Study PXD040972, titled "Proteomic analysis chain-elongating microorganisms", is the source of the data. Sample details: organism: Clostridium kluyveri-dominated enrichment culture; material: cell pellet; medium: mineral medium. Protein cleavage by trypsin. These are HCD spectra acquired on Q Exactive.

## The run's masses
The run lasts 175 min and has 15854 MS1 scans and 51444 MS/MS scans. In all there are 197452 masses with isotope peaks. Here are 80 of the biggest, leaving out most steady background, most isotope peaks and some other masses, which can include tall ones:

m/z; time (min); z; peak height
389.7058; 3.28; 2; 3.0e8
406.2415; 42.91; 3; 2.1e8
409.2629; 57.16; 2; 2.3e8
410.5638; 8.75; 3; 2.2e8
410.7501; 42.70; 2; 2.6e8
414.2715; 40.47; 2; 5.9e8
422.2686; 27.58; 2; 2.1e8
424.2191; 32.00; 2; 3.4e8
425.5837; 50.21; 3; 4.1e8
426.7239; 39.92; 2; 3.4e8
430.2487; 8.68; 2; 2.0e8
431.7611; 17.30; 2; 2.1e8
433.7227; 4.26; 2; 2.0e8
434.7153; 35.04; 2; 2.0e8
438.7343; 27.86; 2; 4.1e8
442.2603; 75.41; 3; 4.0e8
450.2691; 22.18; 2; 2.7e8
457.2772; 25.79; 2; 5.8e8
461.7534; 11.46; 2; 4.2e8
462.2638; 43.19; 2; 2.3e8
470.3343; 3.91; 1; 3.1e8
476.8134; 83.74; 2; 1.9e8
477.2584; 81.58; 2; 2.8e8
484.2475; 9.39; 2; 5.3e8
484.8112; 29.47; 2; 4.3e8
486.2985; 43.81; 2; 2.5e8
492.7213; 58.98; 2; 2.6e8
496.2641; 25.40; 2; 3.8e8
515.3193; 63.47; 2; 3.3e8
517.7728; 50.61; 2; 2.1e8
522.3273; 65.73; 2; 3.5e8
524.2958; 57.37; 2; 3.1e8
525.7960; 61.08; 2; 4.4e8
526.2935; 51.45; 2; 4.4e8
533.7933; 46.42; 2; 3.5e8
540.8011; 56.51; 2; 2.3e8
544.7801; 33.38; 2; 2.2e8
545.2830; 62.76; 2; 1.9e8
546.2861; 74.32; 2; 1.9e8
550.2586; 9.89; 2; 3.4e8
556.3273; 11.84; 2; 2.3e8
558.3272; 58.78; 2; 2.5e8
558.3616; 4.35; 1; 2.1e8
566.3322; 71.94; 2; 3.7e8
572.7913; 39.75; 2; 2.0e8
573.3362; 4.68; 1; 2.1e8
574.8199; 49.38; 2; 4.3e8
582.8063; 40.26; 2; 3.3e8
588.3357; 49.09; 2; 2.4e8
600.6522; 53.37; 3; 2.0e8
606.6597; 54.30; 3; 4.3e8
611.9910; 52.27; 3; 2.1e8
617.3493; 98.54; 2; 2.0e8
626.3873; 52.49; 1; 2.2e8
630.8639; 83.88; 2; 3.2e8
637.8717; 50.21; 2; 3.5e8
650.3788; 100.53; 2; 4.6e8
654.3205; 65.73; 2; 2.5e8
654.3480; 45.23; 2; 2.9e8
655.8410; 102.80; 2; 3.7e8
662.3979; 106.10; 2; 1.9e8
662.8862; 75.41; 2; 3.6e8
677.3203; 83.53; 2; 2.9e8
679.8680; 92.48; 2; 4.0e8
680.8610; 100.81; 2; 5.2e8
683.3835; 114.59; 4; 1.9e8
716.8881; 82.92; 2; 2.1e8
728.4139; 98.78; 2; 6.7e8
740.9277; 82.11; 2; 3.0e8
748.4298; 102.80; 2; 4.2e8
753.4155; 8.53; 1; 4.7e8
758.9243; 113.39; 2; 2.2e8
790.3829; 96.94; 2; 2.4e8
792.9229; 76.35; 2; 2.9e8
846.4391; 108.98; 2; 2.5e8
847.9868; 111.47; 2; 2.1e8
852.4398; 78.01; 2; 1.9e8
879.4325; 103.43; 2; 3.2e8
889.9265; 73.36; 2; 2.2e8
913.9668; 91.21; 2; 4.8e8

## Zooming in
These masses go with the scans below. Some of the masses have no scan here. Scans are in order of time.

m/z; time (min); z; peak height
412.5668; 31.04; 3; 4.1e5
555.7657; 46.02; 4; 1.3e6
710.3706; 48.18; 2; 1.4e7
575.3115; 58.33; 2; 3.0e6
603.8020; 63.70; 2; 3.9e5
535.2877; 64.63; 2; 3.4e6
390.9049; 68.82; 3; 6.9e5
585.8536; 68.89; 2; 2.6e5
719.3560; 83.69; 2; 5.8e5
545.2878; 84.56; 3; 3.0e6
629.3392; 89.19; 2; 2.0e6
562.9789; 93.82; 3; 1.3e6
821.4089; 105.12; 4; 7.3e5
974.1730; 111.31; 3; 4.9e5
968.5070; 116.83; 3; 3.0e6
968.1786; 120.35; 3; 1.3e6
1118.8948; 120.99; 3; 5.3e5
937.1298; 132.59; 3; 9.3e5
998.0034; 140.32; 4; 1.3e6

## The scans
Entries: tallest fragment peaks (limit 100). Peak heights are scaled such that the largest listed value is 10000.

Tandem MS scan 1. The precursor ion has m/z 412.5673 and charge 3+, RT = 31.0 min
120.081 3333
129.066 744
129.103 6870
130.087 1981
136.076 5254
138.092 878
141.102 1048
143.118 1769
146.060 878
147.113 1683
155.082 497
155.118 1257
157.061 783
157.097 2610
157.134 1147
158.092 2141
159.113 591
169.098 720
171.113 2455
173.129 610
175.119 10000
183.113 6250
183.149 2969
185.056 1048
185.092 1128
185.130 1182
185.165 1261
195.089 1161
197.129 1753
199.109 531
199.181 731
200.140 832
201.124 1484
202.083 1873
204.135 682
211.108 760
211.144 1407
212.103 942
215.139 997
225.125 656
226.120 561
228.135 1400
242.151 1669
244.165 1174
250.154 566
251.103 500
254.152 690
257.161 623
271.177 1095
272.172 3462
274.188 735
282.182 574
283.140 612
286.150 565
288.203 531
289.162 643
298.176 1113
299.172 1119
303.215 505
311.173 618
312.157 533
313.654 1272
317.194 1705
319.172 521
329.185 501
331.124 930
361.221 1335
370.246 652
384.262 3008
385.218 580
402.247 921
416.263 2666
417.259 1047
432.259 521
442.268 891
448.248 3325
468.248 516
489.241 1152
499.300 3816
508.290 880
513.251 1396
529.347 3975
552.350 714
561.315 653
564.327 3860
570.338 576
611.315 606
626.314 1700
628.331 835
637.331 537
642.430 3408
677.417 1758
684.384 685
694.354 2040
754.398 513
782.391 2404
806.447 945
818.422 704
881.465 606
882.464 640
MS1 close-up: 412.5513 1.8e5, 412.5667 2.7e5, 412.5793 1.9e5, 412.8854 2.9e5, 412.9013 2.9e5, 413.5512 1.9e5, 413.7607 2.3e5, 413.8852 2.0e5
Annotation: none made
Leading candidate: none found

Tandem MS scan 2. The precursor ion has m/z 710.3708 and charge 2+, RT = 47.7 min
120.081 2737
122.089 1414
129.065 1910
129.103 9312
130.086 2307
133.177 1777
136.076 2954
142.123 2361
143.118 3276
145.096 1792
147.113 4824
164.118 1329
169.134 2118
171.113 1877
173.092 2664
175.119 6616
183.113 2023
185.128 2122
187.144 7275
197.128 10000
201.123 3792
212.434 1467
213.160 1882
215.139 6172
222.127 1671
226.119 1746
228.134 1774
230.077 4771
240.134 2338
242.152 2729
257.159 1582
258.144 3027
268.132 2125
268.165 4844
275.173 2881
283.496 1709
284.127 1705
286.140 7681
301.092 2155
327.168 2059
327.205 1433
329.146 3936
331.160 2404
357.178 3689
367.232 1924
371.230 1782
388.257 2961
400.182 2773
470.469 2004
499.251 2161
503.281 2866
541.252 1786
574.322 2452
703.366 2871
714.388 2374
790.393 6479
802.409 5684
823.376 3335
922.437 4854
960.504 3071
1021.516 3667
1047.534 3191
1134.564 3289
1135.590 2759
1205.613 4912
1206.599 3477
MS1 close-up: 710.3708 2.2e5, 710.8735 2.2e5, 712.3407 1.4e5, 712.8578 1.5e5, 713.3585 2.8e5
Annotation: y1 +K = 147.11, y2 +Q = 275.17, y3 +I = 388.26, y4 +D = 503.28, y5 +A = 574.32, y6 +E = 703.37, y7 +S = 790.39, y9 +GL = 960.50, y10 +S = 1047.53, y11 +S = 1134.56, y12 +A = 1205.61, b2 +IT = 215.14, y1-18 = 129.10, y1-17 = 130.09, y2-18 = 257.16, y2-17 = 258.14, y3-17 = 371.23, b2-18 = 197.13, b3-18 = 268.17, b6-18 = 499.25, a2 = 187.14, internal-DIQ = 357.18
Leading candidate: ITASSGLSEADIQK
Est. probability: 99%

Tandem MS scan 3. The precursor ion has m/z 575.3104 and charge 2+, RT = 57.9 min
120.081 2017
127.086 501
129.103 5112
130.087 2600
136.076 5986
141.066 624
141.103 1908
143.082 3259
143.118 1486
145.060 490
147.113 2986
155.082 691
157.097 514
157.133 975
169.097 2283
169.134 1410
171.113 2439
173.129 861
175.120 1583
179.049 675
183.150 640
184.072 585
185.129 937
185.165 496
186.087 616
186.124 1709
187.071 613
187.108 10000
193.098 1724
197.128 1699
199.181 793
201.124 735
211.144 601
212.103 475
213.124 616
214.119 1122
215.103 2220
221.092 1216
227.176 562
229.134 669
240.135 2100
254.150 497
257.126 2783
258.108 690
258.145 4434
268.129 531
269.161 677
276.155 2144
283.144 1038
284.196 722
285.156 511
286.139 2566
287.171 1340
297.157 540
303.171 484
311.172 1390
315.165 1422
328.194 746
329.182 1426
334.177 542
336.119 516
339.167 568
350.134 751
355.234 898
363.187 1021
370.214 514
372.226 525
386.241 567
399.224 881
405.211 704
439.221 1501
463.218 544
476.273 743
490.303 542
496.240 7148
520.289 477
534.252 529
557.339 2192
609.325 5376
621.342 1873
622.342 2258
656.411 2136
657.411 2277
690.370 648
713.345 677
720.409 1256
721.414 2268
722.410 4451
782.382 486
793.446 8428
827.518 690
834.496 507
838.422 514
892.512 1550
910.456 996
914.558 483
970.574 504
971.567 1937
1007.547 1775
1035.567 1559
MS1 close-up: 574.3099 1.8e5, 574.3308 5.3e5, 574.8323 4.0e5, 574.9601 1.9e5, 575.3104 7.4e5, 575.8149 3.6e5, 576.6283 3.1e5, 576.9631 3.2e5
Annotation: y1 +K = 147.11, y2 +E = 276.16, y3 +Y = 439.22, y4 +G = 496.24, y5 +I = 609.33, y6 +L = 722.41, y7 +A = 793.45, y8 +V = 892.51, y9 +N[+0.9840] = 1007.55, b2 +AA = 143.08, b3 +N[+0.9840] = 258.11, y1-18 = 129.10, y1-17 = 130.09, y2-18 = 258.15, b4-18 = 339.17, internal-VAL = 284.20, internal-AN[+0.9840]V = 286.14, internal-IGY = 334.18, internal-GYE = 350.13, internal-ALIG = 355.23, internal-N[+0.9840]VAL = 399.22, internal-IGYE = 463.22, immonium Y = 136.08
Leading candidate: AAN[+0.9840]VALIGYEK
Est. probability: 99%

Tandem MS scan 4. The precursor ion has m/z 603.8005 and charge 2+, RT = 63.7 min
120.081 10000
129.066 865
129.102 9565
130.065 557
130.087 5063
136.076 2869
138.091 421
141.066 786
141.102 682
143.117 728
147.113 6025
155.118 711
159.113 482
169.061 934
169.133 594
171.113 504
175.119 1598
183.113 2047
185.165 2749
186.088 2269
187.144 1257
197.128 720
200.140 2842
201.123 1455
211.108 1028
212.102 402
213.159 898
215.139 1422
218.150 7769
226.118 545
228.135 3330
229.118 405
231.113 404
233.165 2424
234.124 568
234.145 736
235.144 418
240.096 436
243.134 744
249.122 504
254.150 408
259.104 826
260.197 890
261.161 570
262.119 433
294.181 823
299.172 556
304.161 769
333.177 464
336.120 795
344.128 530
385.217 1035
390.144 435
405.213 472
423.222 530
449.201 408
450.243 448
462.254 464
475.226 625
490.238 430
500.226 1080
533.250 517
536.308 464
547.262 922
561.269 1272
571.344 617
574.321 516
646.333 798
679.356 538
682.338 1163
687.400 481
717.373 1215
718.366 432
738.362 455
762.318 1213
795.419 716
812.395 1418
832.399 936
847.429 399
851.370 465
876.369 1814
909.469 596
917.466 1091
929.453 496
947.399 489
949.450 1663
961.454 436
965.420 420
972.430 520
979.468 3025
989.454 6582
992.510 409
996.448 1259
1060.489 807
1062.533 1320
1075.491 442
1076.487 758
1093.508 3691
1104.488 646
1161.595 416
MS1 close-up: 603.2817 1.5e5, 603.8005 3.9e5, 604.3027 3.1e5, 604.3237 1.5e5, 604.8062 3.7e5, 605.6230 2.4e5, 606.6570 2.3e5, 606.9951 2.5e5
Annotation: y1 +K = 147.11, y2 +A = 218.15, y3 +D = 333.18, y5 +PM = 561.27, y6 +R = 717.37, y7 +D = 832.40, y8 +F = 979.47, y9 +N = 1093.51, y9(2+) = 547.26, b2 +IN = 228.14, b5 +FDR = 646.33, b8 +PMD = 989.45, b9 +A = 1060.49, y1-18 = 129.10, y1-17 = 130.09, y2-17 = 201.12, y8-18 = 961.45, y9-18 = 1075.49, y9-17 = 1076.49, b2-17 = 211.11, b8-17 = 972.43, a2 = 200.14, internal-NF-28 = 234.12, internal-NF = 262.12, internal-PMD = 344.13, internal-DRPM = 500.23, internal-NFDR = 533.25, immonium F = 120.08
Leading candidate: INFDRPMDAK
Est. probability: 99%

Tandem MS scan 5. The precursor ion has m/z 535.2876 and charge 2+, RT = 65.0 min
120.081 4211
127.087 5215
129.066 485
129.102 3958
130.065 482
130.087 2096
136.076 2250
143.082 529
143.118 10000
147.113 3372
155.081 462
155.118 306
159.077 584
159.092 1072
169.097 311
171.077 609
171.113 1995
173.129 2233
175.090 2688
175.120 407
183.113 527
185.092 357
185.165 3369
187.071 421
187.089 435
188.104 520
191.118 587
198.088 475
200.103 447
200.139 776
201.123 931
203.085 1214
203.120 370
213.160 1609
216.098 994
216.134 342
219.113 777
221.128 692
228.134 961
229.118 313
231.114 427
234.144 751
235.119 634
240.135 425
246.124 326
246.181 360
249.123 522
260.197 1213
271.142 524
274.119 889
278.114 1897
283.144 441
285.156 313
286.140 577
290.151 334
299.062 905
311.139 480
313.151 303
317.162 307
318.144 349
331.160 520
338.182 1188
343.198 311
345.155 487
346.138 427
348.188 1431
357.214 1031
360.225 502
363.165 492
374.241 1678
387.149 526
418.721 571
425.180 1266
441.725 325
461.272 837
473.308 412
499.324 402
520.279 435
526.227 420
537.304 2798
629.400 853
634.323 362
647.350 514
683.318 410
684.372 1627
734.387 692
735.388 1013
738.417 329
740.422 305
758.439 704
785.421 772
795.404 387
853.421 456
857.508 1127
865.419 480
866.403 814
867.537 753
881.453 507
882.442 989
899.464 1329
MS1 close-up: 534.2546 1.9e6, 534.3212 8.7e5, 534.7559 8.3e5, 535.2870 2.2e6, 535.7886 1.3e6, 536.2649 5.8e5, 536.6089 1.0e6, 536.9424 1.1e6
Annotation: y1 +K = 147.11, y2 +I = 260.20, y3 +N = 374.24, y4 +Y = 537.30, y5 +F = 684.37, y6 +T = 785.42, y7 +N = 899.46, b2 +GL = 171.11, b3 +N = 285.16, y1-18 = 129.10, y1-17 = 130.09, y3-17 = 357.21, y4-17 = 520.28, y7-18 = 881.45, y7-17 = 882.44, y7-17(2+) = 441.73, a2 = 143.12, internal-NTF-18 = 345.16, internal-NTF = 363.17, internal-FYN = 425.18, internal-NTFY = 526.23, immonium F = 120.08, immonium Y = 136.08
Leading candidate: GLNTFYNIK
Est. probability: 99%
Another precursor seems to contribute: AMMSWINSK (2+, m/z 534.25): b2 = 203.09, y2 = 234.14, y3 = 348.19, y4 = 461.27, y5 = 647.35, y6 = 734.39, y7 = 865.42

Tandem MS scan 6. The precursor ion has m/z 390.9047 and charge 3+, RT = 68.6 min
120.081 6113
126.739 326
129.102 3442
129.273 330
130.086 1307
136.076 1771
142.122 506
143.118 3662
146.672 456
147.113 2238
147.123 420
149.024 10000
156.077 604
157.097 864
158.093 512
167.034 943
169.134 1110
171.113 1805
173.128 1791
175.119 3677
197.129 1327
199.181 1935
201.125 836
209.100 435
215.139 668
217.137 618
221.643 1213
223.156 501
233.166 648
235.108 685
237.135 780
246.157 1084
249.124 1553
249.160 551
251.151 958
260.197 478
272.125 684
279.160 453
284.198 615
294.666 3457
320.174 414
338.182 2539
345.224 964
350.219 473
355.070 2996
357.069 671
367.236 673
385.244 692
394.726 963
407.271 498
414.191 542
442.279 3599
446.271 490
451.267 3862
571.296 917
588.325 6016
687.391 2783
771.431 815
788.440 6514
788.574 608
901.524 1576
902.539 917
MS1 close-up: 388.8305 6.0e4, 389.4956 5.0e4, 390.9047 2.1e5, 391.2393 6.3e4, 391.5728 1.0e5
Annotation: y1 +R = 175.12, y2 +Y = 338.18, y3 +L = 451.27, y4 +H = 588.33, y4(2+) = 294.67, y5 +V = 687.39, y6 +T = 788.44, y6(2+) = 394.73, y7 +L = 901.52, b2 +VG = 157.10, y1-17 = 158.09, y2-18 = 320.17, y4-17 = 571.30, a2 = 129.10, internal-GLL = 284.20, internal-VHL = 350.22, internal-GLLT = 385.24, immonium Y = 136.08
Leading candidate: VGLLTVHLYR
Est. probability: 99%

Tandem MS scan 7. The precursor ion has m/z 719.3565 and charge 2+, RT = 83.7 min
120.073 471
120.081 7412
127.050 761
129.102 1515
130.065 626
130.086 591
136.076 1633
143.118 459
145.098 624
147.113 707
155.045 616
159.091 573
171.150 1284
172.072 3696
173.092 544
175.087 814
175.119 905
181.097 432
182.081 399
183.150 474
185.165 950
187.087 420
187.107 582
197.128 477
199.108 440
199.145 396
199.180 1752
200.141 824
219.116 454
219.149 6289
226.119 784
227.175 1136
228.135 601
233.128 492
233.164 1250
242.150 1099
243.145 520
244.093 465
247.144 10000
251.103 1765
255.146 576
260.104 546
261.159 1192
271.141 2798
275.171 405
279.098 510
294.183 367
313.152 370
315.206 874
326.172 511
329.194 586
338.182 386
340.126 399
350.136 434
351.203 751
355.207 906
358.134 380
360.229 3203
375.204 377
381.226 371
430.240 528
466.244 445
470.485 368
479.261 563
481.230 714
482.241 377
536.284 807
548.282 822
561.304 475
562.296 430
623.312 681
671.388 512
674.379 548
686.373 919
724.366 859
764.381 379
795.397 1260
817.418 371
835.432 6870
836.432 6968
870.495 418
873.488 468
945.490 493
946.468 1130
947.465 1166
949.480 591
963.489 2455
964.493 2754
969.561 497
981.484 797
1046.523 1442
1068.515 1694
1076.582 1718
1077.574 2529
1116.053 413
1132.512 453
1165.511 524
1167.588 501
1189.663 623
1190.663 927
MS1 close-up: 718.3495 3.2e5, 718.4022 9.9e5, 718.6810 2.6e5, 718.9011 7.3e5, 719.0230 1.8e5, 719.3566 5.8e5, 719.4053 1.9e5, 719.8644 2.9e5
Annotation: y1 +K = 147.11, y2 +F = 294.18, y3 +G = 351.20, y5 +GA = 479.26, y6 +G = 536.28, y7 +S = 623.31, y8 +T = 724.37, y9 +A = 795.40, y10 +W = 981.48, y11 +S = 1068.52, y12 +V = 1167.59, b2 +GN = 172.07, b3 +V = 271.14, y1-18 = 129.10, y1-17 = 130.09, y10-18(2+) = 482.24, b2-17 = 155.05, a3 = 243.15, immonium F = 120.08, immonium W = 159.09
Leading candidate: GNVVSWATSGGAGFK
Est. probability: 99%

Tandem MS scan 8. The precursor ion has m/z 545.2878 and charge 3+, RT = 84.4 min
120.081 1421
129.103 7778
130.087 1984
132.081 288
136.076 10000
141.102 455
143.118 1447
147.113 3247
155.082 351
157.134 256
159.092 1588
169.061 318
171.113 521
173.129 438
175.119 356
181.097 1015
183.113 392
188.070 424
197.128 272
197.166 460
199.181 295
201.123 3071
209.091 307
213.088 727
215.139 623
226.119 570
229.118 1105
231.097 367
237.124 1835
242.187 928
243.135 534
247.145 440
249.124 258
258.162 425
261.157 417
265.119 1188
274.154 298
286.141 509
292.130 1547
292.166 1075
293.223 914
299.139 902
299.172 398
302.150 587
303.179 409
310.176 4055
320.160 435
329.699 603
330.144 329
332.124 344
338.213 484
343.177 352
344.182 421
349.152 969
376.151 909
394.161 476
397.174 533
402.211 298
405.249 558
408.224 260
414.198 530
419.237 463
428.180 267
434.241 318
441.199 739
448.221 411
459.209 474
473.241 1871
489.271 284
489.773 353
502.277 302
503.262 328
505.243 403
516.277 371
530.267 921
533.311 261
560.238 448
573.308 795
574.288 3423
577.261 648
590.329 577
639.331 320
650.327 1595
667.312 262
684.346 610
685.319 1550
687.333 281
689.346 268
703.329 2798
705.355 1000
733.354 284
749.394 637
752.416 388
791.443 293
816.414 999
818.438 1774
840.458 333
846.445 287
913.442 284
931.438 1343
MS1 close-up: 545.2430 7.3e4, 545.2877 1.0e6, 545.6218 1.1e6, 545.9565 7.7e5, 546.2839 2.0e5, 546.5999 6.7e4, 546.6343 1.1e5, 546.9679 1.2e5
Annotation: y1 +K = 147.11, y2 +Y = 310.18, y3 +Y = 473.24, y3(2+) = 237.12, y4 +T = 574.29, y5 +E = 703.33, y6 +L = 816.41, y7 +D = 931.44, b2 +LK = 242.19, b3 +Y = 405.25, b4 +Q = 533.31, b5 +G = 590.33, b7 +LD = 818.44, y1-18 = 129.10, y1-17 = 130.09, y2-18 = 292.17, y5-18 = 685.32, b4-17 = 516.28, b5-17 = 573.31, internal-GL-28 = 143.12, internal-GL = 171.11, internal-LD-28 = 201.12, internal-ET-18 = 213.09, internal-LE-28 = 215.14, internal-LD = 229.12, internal-ET = 231.10, internal-LE = 243.14, internal-TY = 265.12, internal-GLD = 286.14, internal-YQ = 292.13, internal-QGL = 299.17, internal-LET = 344.18, internal-YQG = 349.15, internal-ETY-18 = 376.15, internal-ETY = 394.16, internal-QGLD = 414.20, internal-TYY = 428.18, internal-DLET = 459.21, immonium Y = 136.08
Leading candidate: LKYQGLDLETYYK
Est. probability: 99%

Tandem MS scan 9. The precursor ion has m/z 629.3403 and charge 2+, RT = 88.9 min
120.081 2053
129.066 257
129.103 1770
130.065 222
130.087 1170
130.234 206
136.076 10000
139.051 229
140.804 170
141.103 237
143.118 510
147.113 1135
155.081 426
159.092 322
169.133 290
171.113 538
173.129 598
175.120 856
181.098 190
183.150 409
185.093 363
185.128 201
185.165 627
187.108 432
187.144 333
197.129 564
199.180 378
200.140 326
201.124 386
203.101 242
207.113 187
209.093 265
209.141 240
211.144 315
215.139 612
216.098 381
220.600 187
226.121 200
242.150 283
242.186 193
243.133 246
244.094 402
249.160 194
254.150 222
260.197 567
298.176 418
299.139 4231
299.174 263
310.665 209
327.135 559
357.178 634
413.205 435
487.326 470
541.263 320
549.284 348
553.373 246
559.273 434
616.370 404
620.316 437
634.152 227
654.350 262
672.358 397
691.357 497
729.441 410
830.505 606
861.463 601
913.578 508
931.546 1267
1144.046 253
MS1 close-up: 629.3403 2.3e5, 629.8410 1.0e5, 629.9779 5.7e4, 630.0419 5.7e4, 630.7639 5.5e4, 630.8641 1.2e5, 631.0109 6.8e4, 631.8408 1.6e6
Annotation: y1 +K = 147.11, y2 +I = 260.20, y4 +NL = 487.33, y5 +E = 616.37, y6 +I = 729.44, y7 +T = 830.51, y8 +T = 931.55, b2 +YY = 327.14, y1-18 = 129.10, y1-17 = 130.09, y2-18 = 242.19, a2 = 299.14, internal-TI-28 = 187.14, internal-TI-18 = 197.13, internal-TI = 215.14, internal-EN-28 = 216.10, internal-IE = 243.13, internal-EN = 244.09, internal-IEN = 357.18, immonium Y = 136.08
Leading candidate: YYTTIENLIK
Est. probability: 99%

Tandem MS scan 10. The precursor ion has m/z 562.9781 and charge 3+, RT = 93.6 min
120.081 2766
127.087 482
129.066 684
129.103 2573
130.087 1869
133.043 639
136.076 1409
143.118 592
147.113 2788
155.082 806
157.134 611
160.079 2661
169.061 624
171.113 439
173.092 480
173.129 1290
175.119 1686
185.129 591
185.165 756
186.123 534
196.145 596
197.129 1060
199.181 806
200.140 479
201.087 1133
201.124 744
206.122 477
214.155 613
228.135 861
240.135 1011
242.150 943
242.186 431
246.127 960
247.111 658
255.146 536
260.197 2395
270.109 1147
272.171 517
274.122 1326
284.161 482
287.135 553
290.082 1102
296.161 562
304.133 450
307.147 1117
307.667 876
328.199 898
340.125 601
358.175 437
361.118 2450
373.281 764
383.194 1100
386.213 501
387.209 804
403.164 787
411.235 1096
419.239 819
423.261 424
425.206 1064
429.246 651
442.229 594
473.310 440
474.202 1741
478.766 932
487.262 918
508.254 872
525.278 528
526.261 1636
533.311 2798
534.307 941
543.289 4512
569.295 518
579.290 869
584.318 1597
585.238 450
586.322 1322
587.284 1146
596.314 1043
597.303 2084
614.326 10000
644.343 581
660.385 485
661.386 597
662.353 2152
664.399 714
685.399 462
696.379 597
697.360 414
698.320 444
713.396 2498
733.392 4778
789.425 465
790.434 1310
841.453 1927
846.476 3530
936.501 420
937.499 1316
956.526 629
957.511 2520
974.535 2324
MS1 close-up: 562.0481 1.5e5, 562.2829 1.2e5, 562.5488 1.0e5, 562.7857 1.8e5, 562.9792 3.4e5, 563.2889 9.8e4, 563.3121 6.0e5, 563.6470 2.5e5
Annotation: y1 +K = 147.11, y2 +I = 260.20, y3 +L = 373.28, y4 +C[+57.0215] = 533.31, y5 +E = 662.35, y6 +A = 733.39, y7 +I = 846.48, y8 +Q = 974.54, b2 +KG = 186.12, b4 +AA = 328.20, b5 +T = 429.25, b6 +N = 543.29, b7 +A = 614.33, b7(2+) = 307.67, b8 +V = 713.40, b9 +Q = 841.45, y1-18 = 129.10, y1-17 = 130.09, y2-18 = 242.19, y5-18 = 644.34, y8-18 = 956.53, y8-17 = 957.51, y8-18(2+) = 478.77, b3-17 = 240.14, b3-18(2+) = 120.08, b5-18 = 411.24, b5-18(2+) = 206.12, b6-18 = 525.28, b6-17 = 526.26, b7-18 = 596.31, b7-17 = 597.30, b12-17(2+) = 569.30, a8 = 685.40, internal-GA = 129.07, internal-AV-28 = 143.12, internal-AT-18 = 155.08, internal-IA-28 = 157.13, internal-AV = 171.11, internal-AT = 173.09, internal-IA = 185.13, internal-VQ-28 = 200.14, internal-AE = 201.09, internal-QI-28 = 214.16, internal-VQ = 228.14, internal-QI = 242.15, internal-C[+57.0215]L-28 = 246.13, internal-C[+57.0215]L = 274.12, internal-ATN = 287.14, internal-EC[+57.0215] = 290.08, internal-AATN = 358.18, internal-AEC[+57.0215] = 361.12, internal-C[+57.0215]LI = 387.21, internal-EC[+57.0215]L = 403.16, internal-QIAE = 442.23, internal-IAEC[+57.0215] = 474.20, immonium C(cam) = 133.04
Leading candidate: KGAATNAVQIAEC[+57.0215]LIK
Est. probability: 99%

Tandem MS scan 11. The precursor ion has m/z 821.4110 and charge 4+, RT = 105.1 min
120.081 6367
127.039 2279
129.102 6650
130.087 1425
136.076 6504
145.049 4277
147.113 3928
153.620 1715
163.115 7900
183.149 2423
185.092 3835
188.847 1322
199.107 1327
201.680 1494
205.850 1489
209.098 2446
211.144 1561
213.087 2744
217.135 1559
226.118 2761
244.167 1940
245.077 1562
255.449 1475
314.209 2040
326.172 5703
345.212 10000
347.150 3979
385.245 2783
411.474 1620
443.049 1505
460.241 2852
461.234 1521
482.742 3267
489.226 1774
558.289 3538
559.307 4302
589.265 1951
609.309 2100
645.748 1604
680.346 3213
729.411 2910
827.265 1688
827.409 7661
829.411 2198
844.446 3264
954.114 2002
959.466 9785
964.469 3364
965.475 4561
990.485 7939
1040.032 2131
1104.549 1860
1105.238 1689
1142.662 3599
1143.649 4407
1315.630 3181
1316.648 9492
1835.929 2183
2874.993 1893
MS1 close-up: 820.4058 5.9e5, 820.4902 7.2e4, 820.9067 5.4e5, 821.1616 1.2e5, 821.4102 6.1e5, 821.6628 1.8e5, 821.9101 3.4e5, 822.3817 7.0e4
Annotation: y1 +K = 147.11, y3 +PT = 345.21, y4 +D = 460.24, y5 +V = 559.31, y7 +GI = 729.41, y8 +N[+0.9840] = 844.45, y9 +D = 959.47, b5 = 558.29, b19(2+) = 1040.03, y1-18 = 129.10, y1-17 = 130.09, y8-17 = 827.41, b2-17 = 211.14, internal-VLT = 314.21, internal-PGVGYD = 589.27, immonium Y = 136.08
Leading candidate: VKNSEPGVGYDVLTDKYVNMIDN[+0.9840]GIVDPTK picked at isotope +1
Est. probability: 90%

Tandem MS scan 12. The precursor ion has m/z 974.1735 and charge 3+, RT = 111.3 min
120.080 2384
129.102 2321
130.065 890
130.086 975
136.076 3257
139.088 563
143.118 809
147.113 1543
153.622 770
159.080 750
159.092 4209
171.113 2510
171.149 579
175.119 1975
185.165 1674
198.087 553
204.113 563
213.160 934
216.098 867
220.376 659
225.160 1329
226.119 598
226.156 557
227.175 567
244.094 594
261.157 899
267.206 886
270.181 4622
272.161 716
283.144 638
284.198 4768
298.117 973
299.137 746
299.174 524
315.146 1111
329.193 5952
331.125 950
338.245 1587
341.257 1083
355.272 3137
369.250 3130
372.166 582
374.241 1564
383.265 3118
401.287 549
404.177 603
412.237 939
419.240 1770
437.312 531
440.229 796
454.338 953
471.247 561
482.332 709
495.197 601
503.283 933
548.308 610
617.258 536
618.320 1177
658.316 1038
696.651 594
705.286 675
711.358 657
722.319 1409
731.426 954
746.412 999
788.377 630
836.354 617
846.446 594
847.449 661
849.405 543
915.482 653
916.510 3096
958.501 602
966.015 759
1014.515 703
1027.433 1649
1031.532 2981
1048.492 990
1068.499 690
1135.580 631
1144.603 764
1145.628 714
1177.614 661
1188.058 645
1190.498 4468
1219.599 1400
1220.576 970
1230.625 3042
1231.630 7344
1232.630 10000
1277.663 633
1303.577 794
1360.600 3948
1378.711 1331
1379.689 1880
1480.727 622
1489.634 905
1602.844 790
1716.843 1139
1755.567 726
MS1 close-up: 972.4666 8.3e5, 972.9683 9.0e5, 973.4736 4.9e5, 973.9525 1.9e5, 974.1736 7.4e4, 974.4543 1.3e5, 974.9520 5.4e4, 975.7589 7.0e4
Annotation: y1 +K = 147.11, y3 +GG = 261.16, y4 +L = 374.24, y5 +E = 503.28, y6 +D = 618.32, y7 +K = 746.41, y9 +GI = 916.51, y10 +N[+0.9840] = 1031.53, y11 +L = 1144.60, y15 = 1602.84, y16 +N = 1716.84, y17(2+) +I = 915.48, y22(2+) = 1219.60, b2 +IG = 171.11, b3 +L = 284.20, b4 +V = 383.27, b5 +V = 482.33, y1-18 = 129.10, y1-17 = 130.09, y10-17 = 1014.52, b9-18 = 958.50, b26-17(2+) = 1378.71, a2 = 143.12, a4 = 355.27, a5 = 454.34, internal-GLV = 270.18, internal-GLVV = 369.25, internal-PSYM[+15.9949]NI = 722.32, immonium Y = 136.08
Leading candidate: IGLVVPSYM[+15.9949]NINSIEELN[+0.9840]GIKDELGGK picked at isotope +1
Est. probability: 90%

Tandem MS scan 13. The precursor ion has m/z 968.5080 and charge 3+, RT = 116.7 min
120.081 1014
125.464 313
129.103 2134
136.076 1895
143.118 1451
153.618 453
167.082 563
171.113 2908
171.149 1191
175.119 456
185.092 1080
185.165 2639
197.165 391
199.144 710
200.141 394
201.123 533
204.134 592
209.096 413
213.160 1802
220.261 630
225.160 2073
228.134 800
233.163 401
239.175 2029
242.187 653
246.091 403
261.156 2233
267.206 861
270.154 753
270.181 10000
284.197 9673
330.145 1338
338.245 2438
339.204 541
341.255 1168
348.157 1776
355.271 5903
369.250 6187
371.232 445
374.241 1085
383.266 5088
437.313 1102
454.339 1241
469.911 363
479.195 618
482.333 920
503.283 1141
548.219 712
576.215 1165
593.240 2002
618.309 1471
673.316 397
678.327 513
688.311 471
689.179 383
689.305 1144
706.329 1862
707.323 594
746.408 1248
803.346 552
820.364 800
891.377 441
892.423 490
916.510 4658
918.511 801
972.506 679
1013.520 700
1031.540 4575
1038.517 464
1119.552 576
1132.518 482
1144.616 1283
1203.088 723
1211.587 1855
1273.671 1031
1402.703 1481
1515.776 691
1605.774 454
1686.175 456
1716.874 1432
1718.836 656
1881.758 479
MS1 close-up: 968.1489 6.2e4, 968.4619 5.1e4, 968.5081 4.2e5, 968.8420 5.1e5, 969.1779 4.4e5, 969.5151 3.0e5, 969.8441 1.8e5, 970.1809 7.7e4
Annotation: y2 +GK = 204.13, y3 +G = 261.16, y4 +L = 374.24, y5 +E = 503.28, y6 +D = 618.31, y7 +K = 746.41, y9 +GI = 916.51, y10 +N[+0.9840] = 1031.54, y11 +L = 1144.62, y12 +E = 1273.67, y13 +E = 1402.70, y14 +I = 1515.78, y16 +NS = 1716.87, y18(2+) +NI = 972.51, y20(2+) +YM = 1119.55, y22(2+) +PS = 1211.59, b2 +IG = 171.11, b3 +L = 284.20, b4 +V = 383.27, b5 +V = 482.33, y1-18 = 129.10, y10-18 = 1013.52, y22-17(2+) = 1203.09, a2 = 143.12, a4 = 355.27, a5 = 454.34, internal-PS-18 = 167.08, internal-VV-28 = 171.15, internal-PS = 185.09, internal-LV-28 = 185.17, internal-VV = 199.14, internal-NI-28 = 200.14, internal-SI = 201.12, internal-LV = 213.16, internal-NI = 228.13, internal-IK = 242.19, internal-MN = 246.09, internal-GLV = 270.18, internal-PSY-18 = 330.15, internal-PSY = 348.16, internal-GLVV = 369.25, internal-PSYM = 479.20, internal-PSYMN = 593.24, immonium Y = 136.08
Leading candidate: IGLVVPSYMNINSIEELN[+0.9840]GIKDELGGK
Est. probability: 99%

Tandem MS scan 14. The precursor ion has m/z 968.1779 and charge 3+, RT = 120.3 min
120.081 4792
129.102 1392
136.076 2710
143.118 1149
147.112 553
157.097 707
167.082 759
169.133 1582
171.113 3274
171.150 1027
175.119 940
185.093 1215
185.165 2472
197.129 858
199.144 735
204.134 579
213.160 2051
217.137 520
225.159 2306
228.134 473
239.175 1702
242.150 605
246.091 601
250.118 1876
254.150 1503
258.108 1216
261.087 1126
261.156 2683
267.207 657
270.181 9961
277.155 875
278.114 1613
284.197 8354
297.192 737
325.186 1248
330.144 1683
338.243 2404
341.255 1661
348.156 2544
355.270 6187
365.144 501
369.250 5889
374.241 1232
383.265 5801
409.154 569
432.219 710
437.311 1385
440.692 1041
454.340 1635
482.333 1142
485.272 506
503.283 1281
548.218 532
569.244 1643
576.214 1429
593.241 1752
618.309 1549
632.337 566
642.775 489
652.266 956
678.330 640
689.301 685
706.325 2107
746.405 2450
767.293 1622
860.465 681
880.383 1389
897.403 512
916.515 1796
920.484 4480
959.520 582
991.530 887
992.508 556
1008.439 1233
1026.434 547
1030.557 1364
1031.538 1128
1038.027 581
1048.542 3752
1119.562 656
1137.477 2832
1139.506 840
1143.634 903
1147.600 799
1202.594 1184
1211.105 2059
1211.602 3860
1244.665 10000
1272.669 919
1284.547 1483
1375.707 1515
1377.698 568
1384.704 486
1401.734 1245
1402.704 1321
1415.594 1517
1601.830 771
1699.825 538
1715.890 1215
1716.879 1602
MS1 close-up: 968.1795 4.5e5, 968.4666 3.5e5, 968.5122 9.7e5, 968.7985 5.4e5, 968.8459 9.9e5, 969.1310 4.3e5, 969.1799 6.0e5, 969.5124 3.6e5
Compared with scan 13, this peptide measures about 0.99 Da lighter. Recurring here: that scan's b5, y2, y3, y4, y5, y6, y7 and y9. Moved by the same mass: scan 13's y10 to 1030.56, y11 to 1143.63, y12 to 1272.67, y13 to 1401.73, y16 to 1715.89.
Annotation: y1 +K = 147.11, y2 +G = 204.13, y3 +G = 261.16, y4 +L = 374.24, y5 +E = 503.28, y6 +D = 618.31, y7 +K = 746.41, y9 +GI = 916.52, y10 +N = 1030.56, y11 +L = 1143.63, y12 +E = 1272.67, y13 +E = 1401.73, y15 +SI = 1601.83, y16 +N = 1715.89, y22(2+) = 1211.11, b2 +IG = 171.11, b3 +L = 284.20, b4 +V = 383.27, b5 +V = 482.33, y1-18 = 129.10, y5-18 = 485.27, y13-17 = 1384.70, y22-17(2+) = 1202.59, a2 = 143.12, a4 = 355.27, a5 = 454.34, internal-LGG = 228.13, internal-GLV = 270.18, internal-PSY-18 = 330.14, internal-PSY = 348.16, internal-GLVV = 369.25, internal-YMN = 409.15, internal-PSYMN = 593.24, internal-PSYMNI = 706.33, immonium Y = 136.08, y22(2+)+i = 1211.60, y16+i = 1716.88
Leading candidate: IGLVVPSYMNINSIEELNGIKDELGGK
Est. probability: 99%

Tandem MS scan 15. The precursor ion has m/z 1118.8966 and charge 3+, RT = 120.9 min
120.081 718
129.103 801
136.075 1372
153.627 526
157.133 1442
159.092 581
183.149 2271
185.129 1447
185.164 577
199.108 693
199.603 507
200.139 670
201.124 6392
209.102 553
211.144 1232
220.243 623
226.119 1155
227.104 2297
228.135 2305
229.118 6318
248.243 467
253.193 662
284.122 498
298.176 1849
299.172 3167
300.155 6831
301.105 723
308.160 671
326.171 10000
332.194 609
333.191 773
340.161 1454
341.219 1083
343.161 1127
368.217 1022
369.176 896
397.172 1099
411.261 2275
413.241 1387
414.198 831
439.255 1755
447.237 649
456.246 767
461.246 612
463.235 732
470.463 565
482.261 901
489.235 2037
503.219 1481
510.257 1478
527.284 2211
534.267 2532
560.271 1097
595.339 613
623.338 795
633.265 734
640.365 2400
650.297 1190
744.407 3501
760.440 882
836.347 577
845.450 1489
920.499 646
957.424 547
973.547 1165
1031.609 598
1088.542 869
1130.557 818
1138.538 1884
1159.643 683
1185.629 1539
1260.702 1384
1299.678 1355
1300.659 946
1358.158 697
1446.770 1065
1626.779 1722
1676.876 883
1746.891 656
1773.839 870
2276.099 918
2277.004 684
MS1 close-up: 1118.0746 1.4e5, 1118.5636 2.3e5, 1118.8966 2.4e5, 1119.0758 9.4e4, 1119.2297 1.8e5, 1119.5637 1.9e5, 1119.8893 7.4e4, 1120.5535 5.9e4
Annotation: y2 +WK = 333.19, y3 +N = 447.24, y4 +S = 534.27, y6 +PL = 744.41, y7 +T = 845.45, y8 +K = 973.55, y10 +PD = 1185.63, y11 +N = 1299.68, y14 +PDD = 1626.78, y15 +F = 1773.84, y19 = 2276.10, y19(2+) = 1138.54, b2 +DI = 229.12, b3 +A = 300.16, b4 +L = 413.24, b5 +N = 527.28, b6 +L = 640.37, y1-18 = 129.10, b5-17 = 510.26, b6-17 = 623.34, a2 = 201.12, internal-IA-28 = 157.13, internal-LP-28 = 183.15, internal-IA = 185.13, internal-TP = 199.11, internal-LN-28 = 200.14, internal-LP = 211.14, internal-PQ = 226.12, internal-LN = 228.14, internal-PLS = 298.18, internal-ALN = 299.17, internal-PID = 326.17, internal-PQN = 340.16, internal-LNL = 341.22, internal-LPID = 439.26, internal-PQNYF = 650.30, immonium F = 120.08, immonium Y = 136.08, immonium W = 159.09
Leading candidate: DIALNLPIDIPQNYFPDDNPDKTPLSNWK picked at isotope +1
Est. probability: 99%

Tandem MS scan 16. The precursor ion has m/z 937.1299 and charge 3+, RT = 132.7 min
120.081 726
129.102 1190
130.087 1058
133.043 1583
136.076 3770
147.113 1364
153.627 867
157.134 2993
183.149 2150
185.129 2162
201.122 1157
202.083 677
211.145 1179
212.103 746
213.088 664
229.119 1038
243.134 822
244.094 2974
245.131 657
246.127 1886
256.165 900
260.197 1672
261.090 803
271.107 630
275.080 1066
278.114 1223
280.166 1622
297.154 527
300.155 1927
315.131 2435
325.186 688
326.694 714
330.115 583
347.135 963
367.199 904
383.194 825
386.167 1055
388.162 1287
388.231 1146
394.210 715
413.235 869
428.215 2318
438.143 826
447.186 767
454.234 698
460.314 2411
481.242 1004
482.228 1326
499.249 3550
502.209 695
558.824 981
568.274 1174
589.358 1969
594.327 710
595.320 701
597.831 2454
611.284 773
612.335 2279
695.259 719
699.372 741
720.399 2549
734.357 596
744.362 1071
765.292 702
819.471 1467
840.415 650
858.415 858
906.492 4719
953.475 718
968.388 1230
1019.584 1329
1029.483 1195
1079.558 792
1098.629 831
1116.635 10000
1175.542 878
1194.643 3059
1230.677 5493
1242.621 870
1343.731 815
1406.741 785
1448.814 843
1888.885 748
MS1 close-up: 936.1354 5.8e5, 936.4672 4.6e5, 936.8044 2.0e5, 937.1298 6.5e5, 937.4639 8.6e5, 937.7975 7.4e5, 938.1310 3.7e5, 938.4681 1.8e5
Annotation: y1 +K = 147.11, y2 +I = 260.20, y4 +SL = 460.31, y5 +E = 589.36, y6 +M = 720.40, y7 +V = 819.47, y8 +S = 906.49, y9 +L = 1019.58, y10 +P = 1116.64, y10(2+) = 558.82, y11 +N = 1230.68, b2 +AL = 185.13, b3 +D = 300.16, b4 +Q = 428.22, b5 +A = 499.25, b6 +L = 612.34, b7 +S = 699.37, b10 +NSE = 1029.48, y1-18 = 129.10, y1-17 = 130.09, y10-18 = 1098.63, b5-18 = 481.24, b5-17 = 482.23, b6-18 = 594.33, a2 = 157.13, internal-PL-28 = 183.15, internal-LS = 201.12, internal-SN = 202.08, internal-PL = 211.15, internal-NP = 212.10, internal-LD = 229.12, internal-DQ = 244.09, internal-ME = 261.09, internal-NC[+57.0215] = 275.08, internal-YN = 278.11, internal-DQA = 315.13, internal-INP = 325.19, internal-YNC[+57.0215] = 438.14, internal-NC[+57.0215]IN = 502.21, immonium C(cam) = 133.04, immonium Y = 136.08
Leading candidate: ALDQALSNSEYNC[+57.0215]INPLSVMESLIK
Est. probability: 99%

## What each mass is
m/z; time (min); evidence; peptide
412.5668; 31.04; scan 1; not assigned
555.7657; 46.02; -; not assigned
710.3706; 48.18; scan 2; ITASSGLSEADIQK
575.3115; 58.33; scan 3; AAN[+0.9840]VALIGYEK
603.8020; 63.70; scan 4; INFDRPMDAK
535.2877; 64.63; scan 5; GLNTFYNIK
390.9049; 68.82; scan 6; VGLLTVHLYR
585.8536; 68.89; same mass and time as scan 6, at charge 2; VGLLTVHLYR
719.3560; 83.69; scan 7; GNVVSWATSGGAGFK
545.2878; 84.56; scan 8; LKYQGLDLETYYK
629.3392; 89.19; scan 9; YYTTIENLIK
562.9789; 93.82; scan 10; KGAATNAVQIAEC[+57.0215]LIK
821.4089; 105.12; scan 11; VKNSEPGVGYDVLTDKYVNMIDN[+0.9840]GIVDPTK picked at isotope +1
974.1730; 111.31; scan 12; IGLVVPSYM[+15.9949]NINSIEELN[+0.9840]GIKDELGGK picked at isotope +1
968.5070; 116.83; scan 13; IGLVVPSYMNINSIEELN[+0.9840]GIKDELGGK
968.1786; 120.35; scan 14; IGLVVPSYMNINSIEELNGIKDELGGK
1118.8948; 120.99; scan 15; DIALNLPIDIPQNYFPDDNPDKTPLSNWK picked at isotope +1
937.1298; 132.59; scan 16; ALDQALSNSEYNC[+57.0215]INPLSVMESLIK
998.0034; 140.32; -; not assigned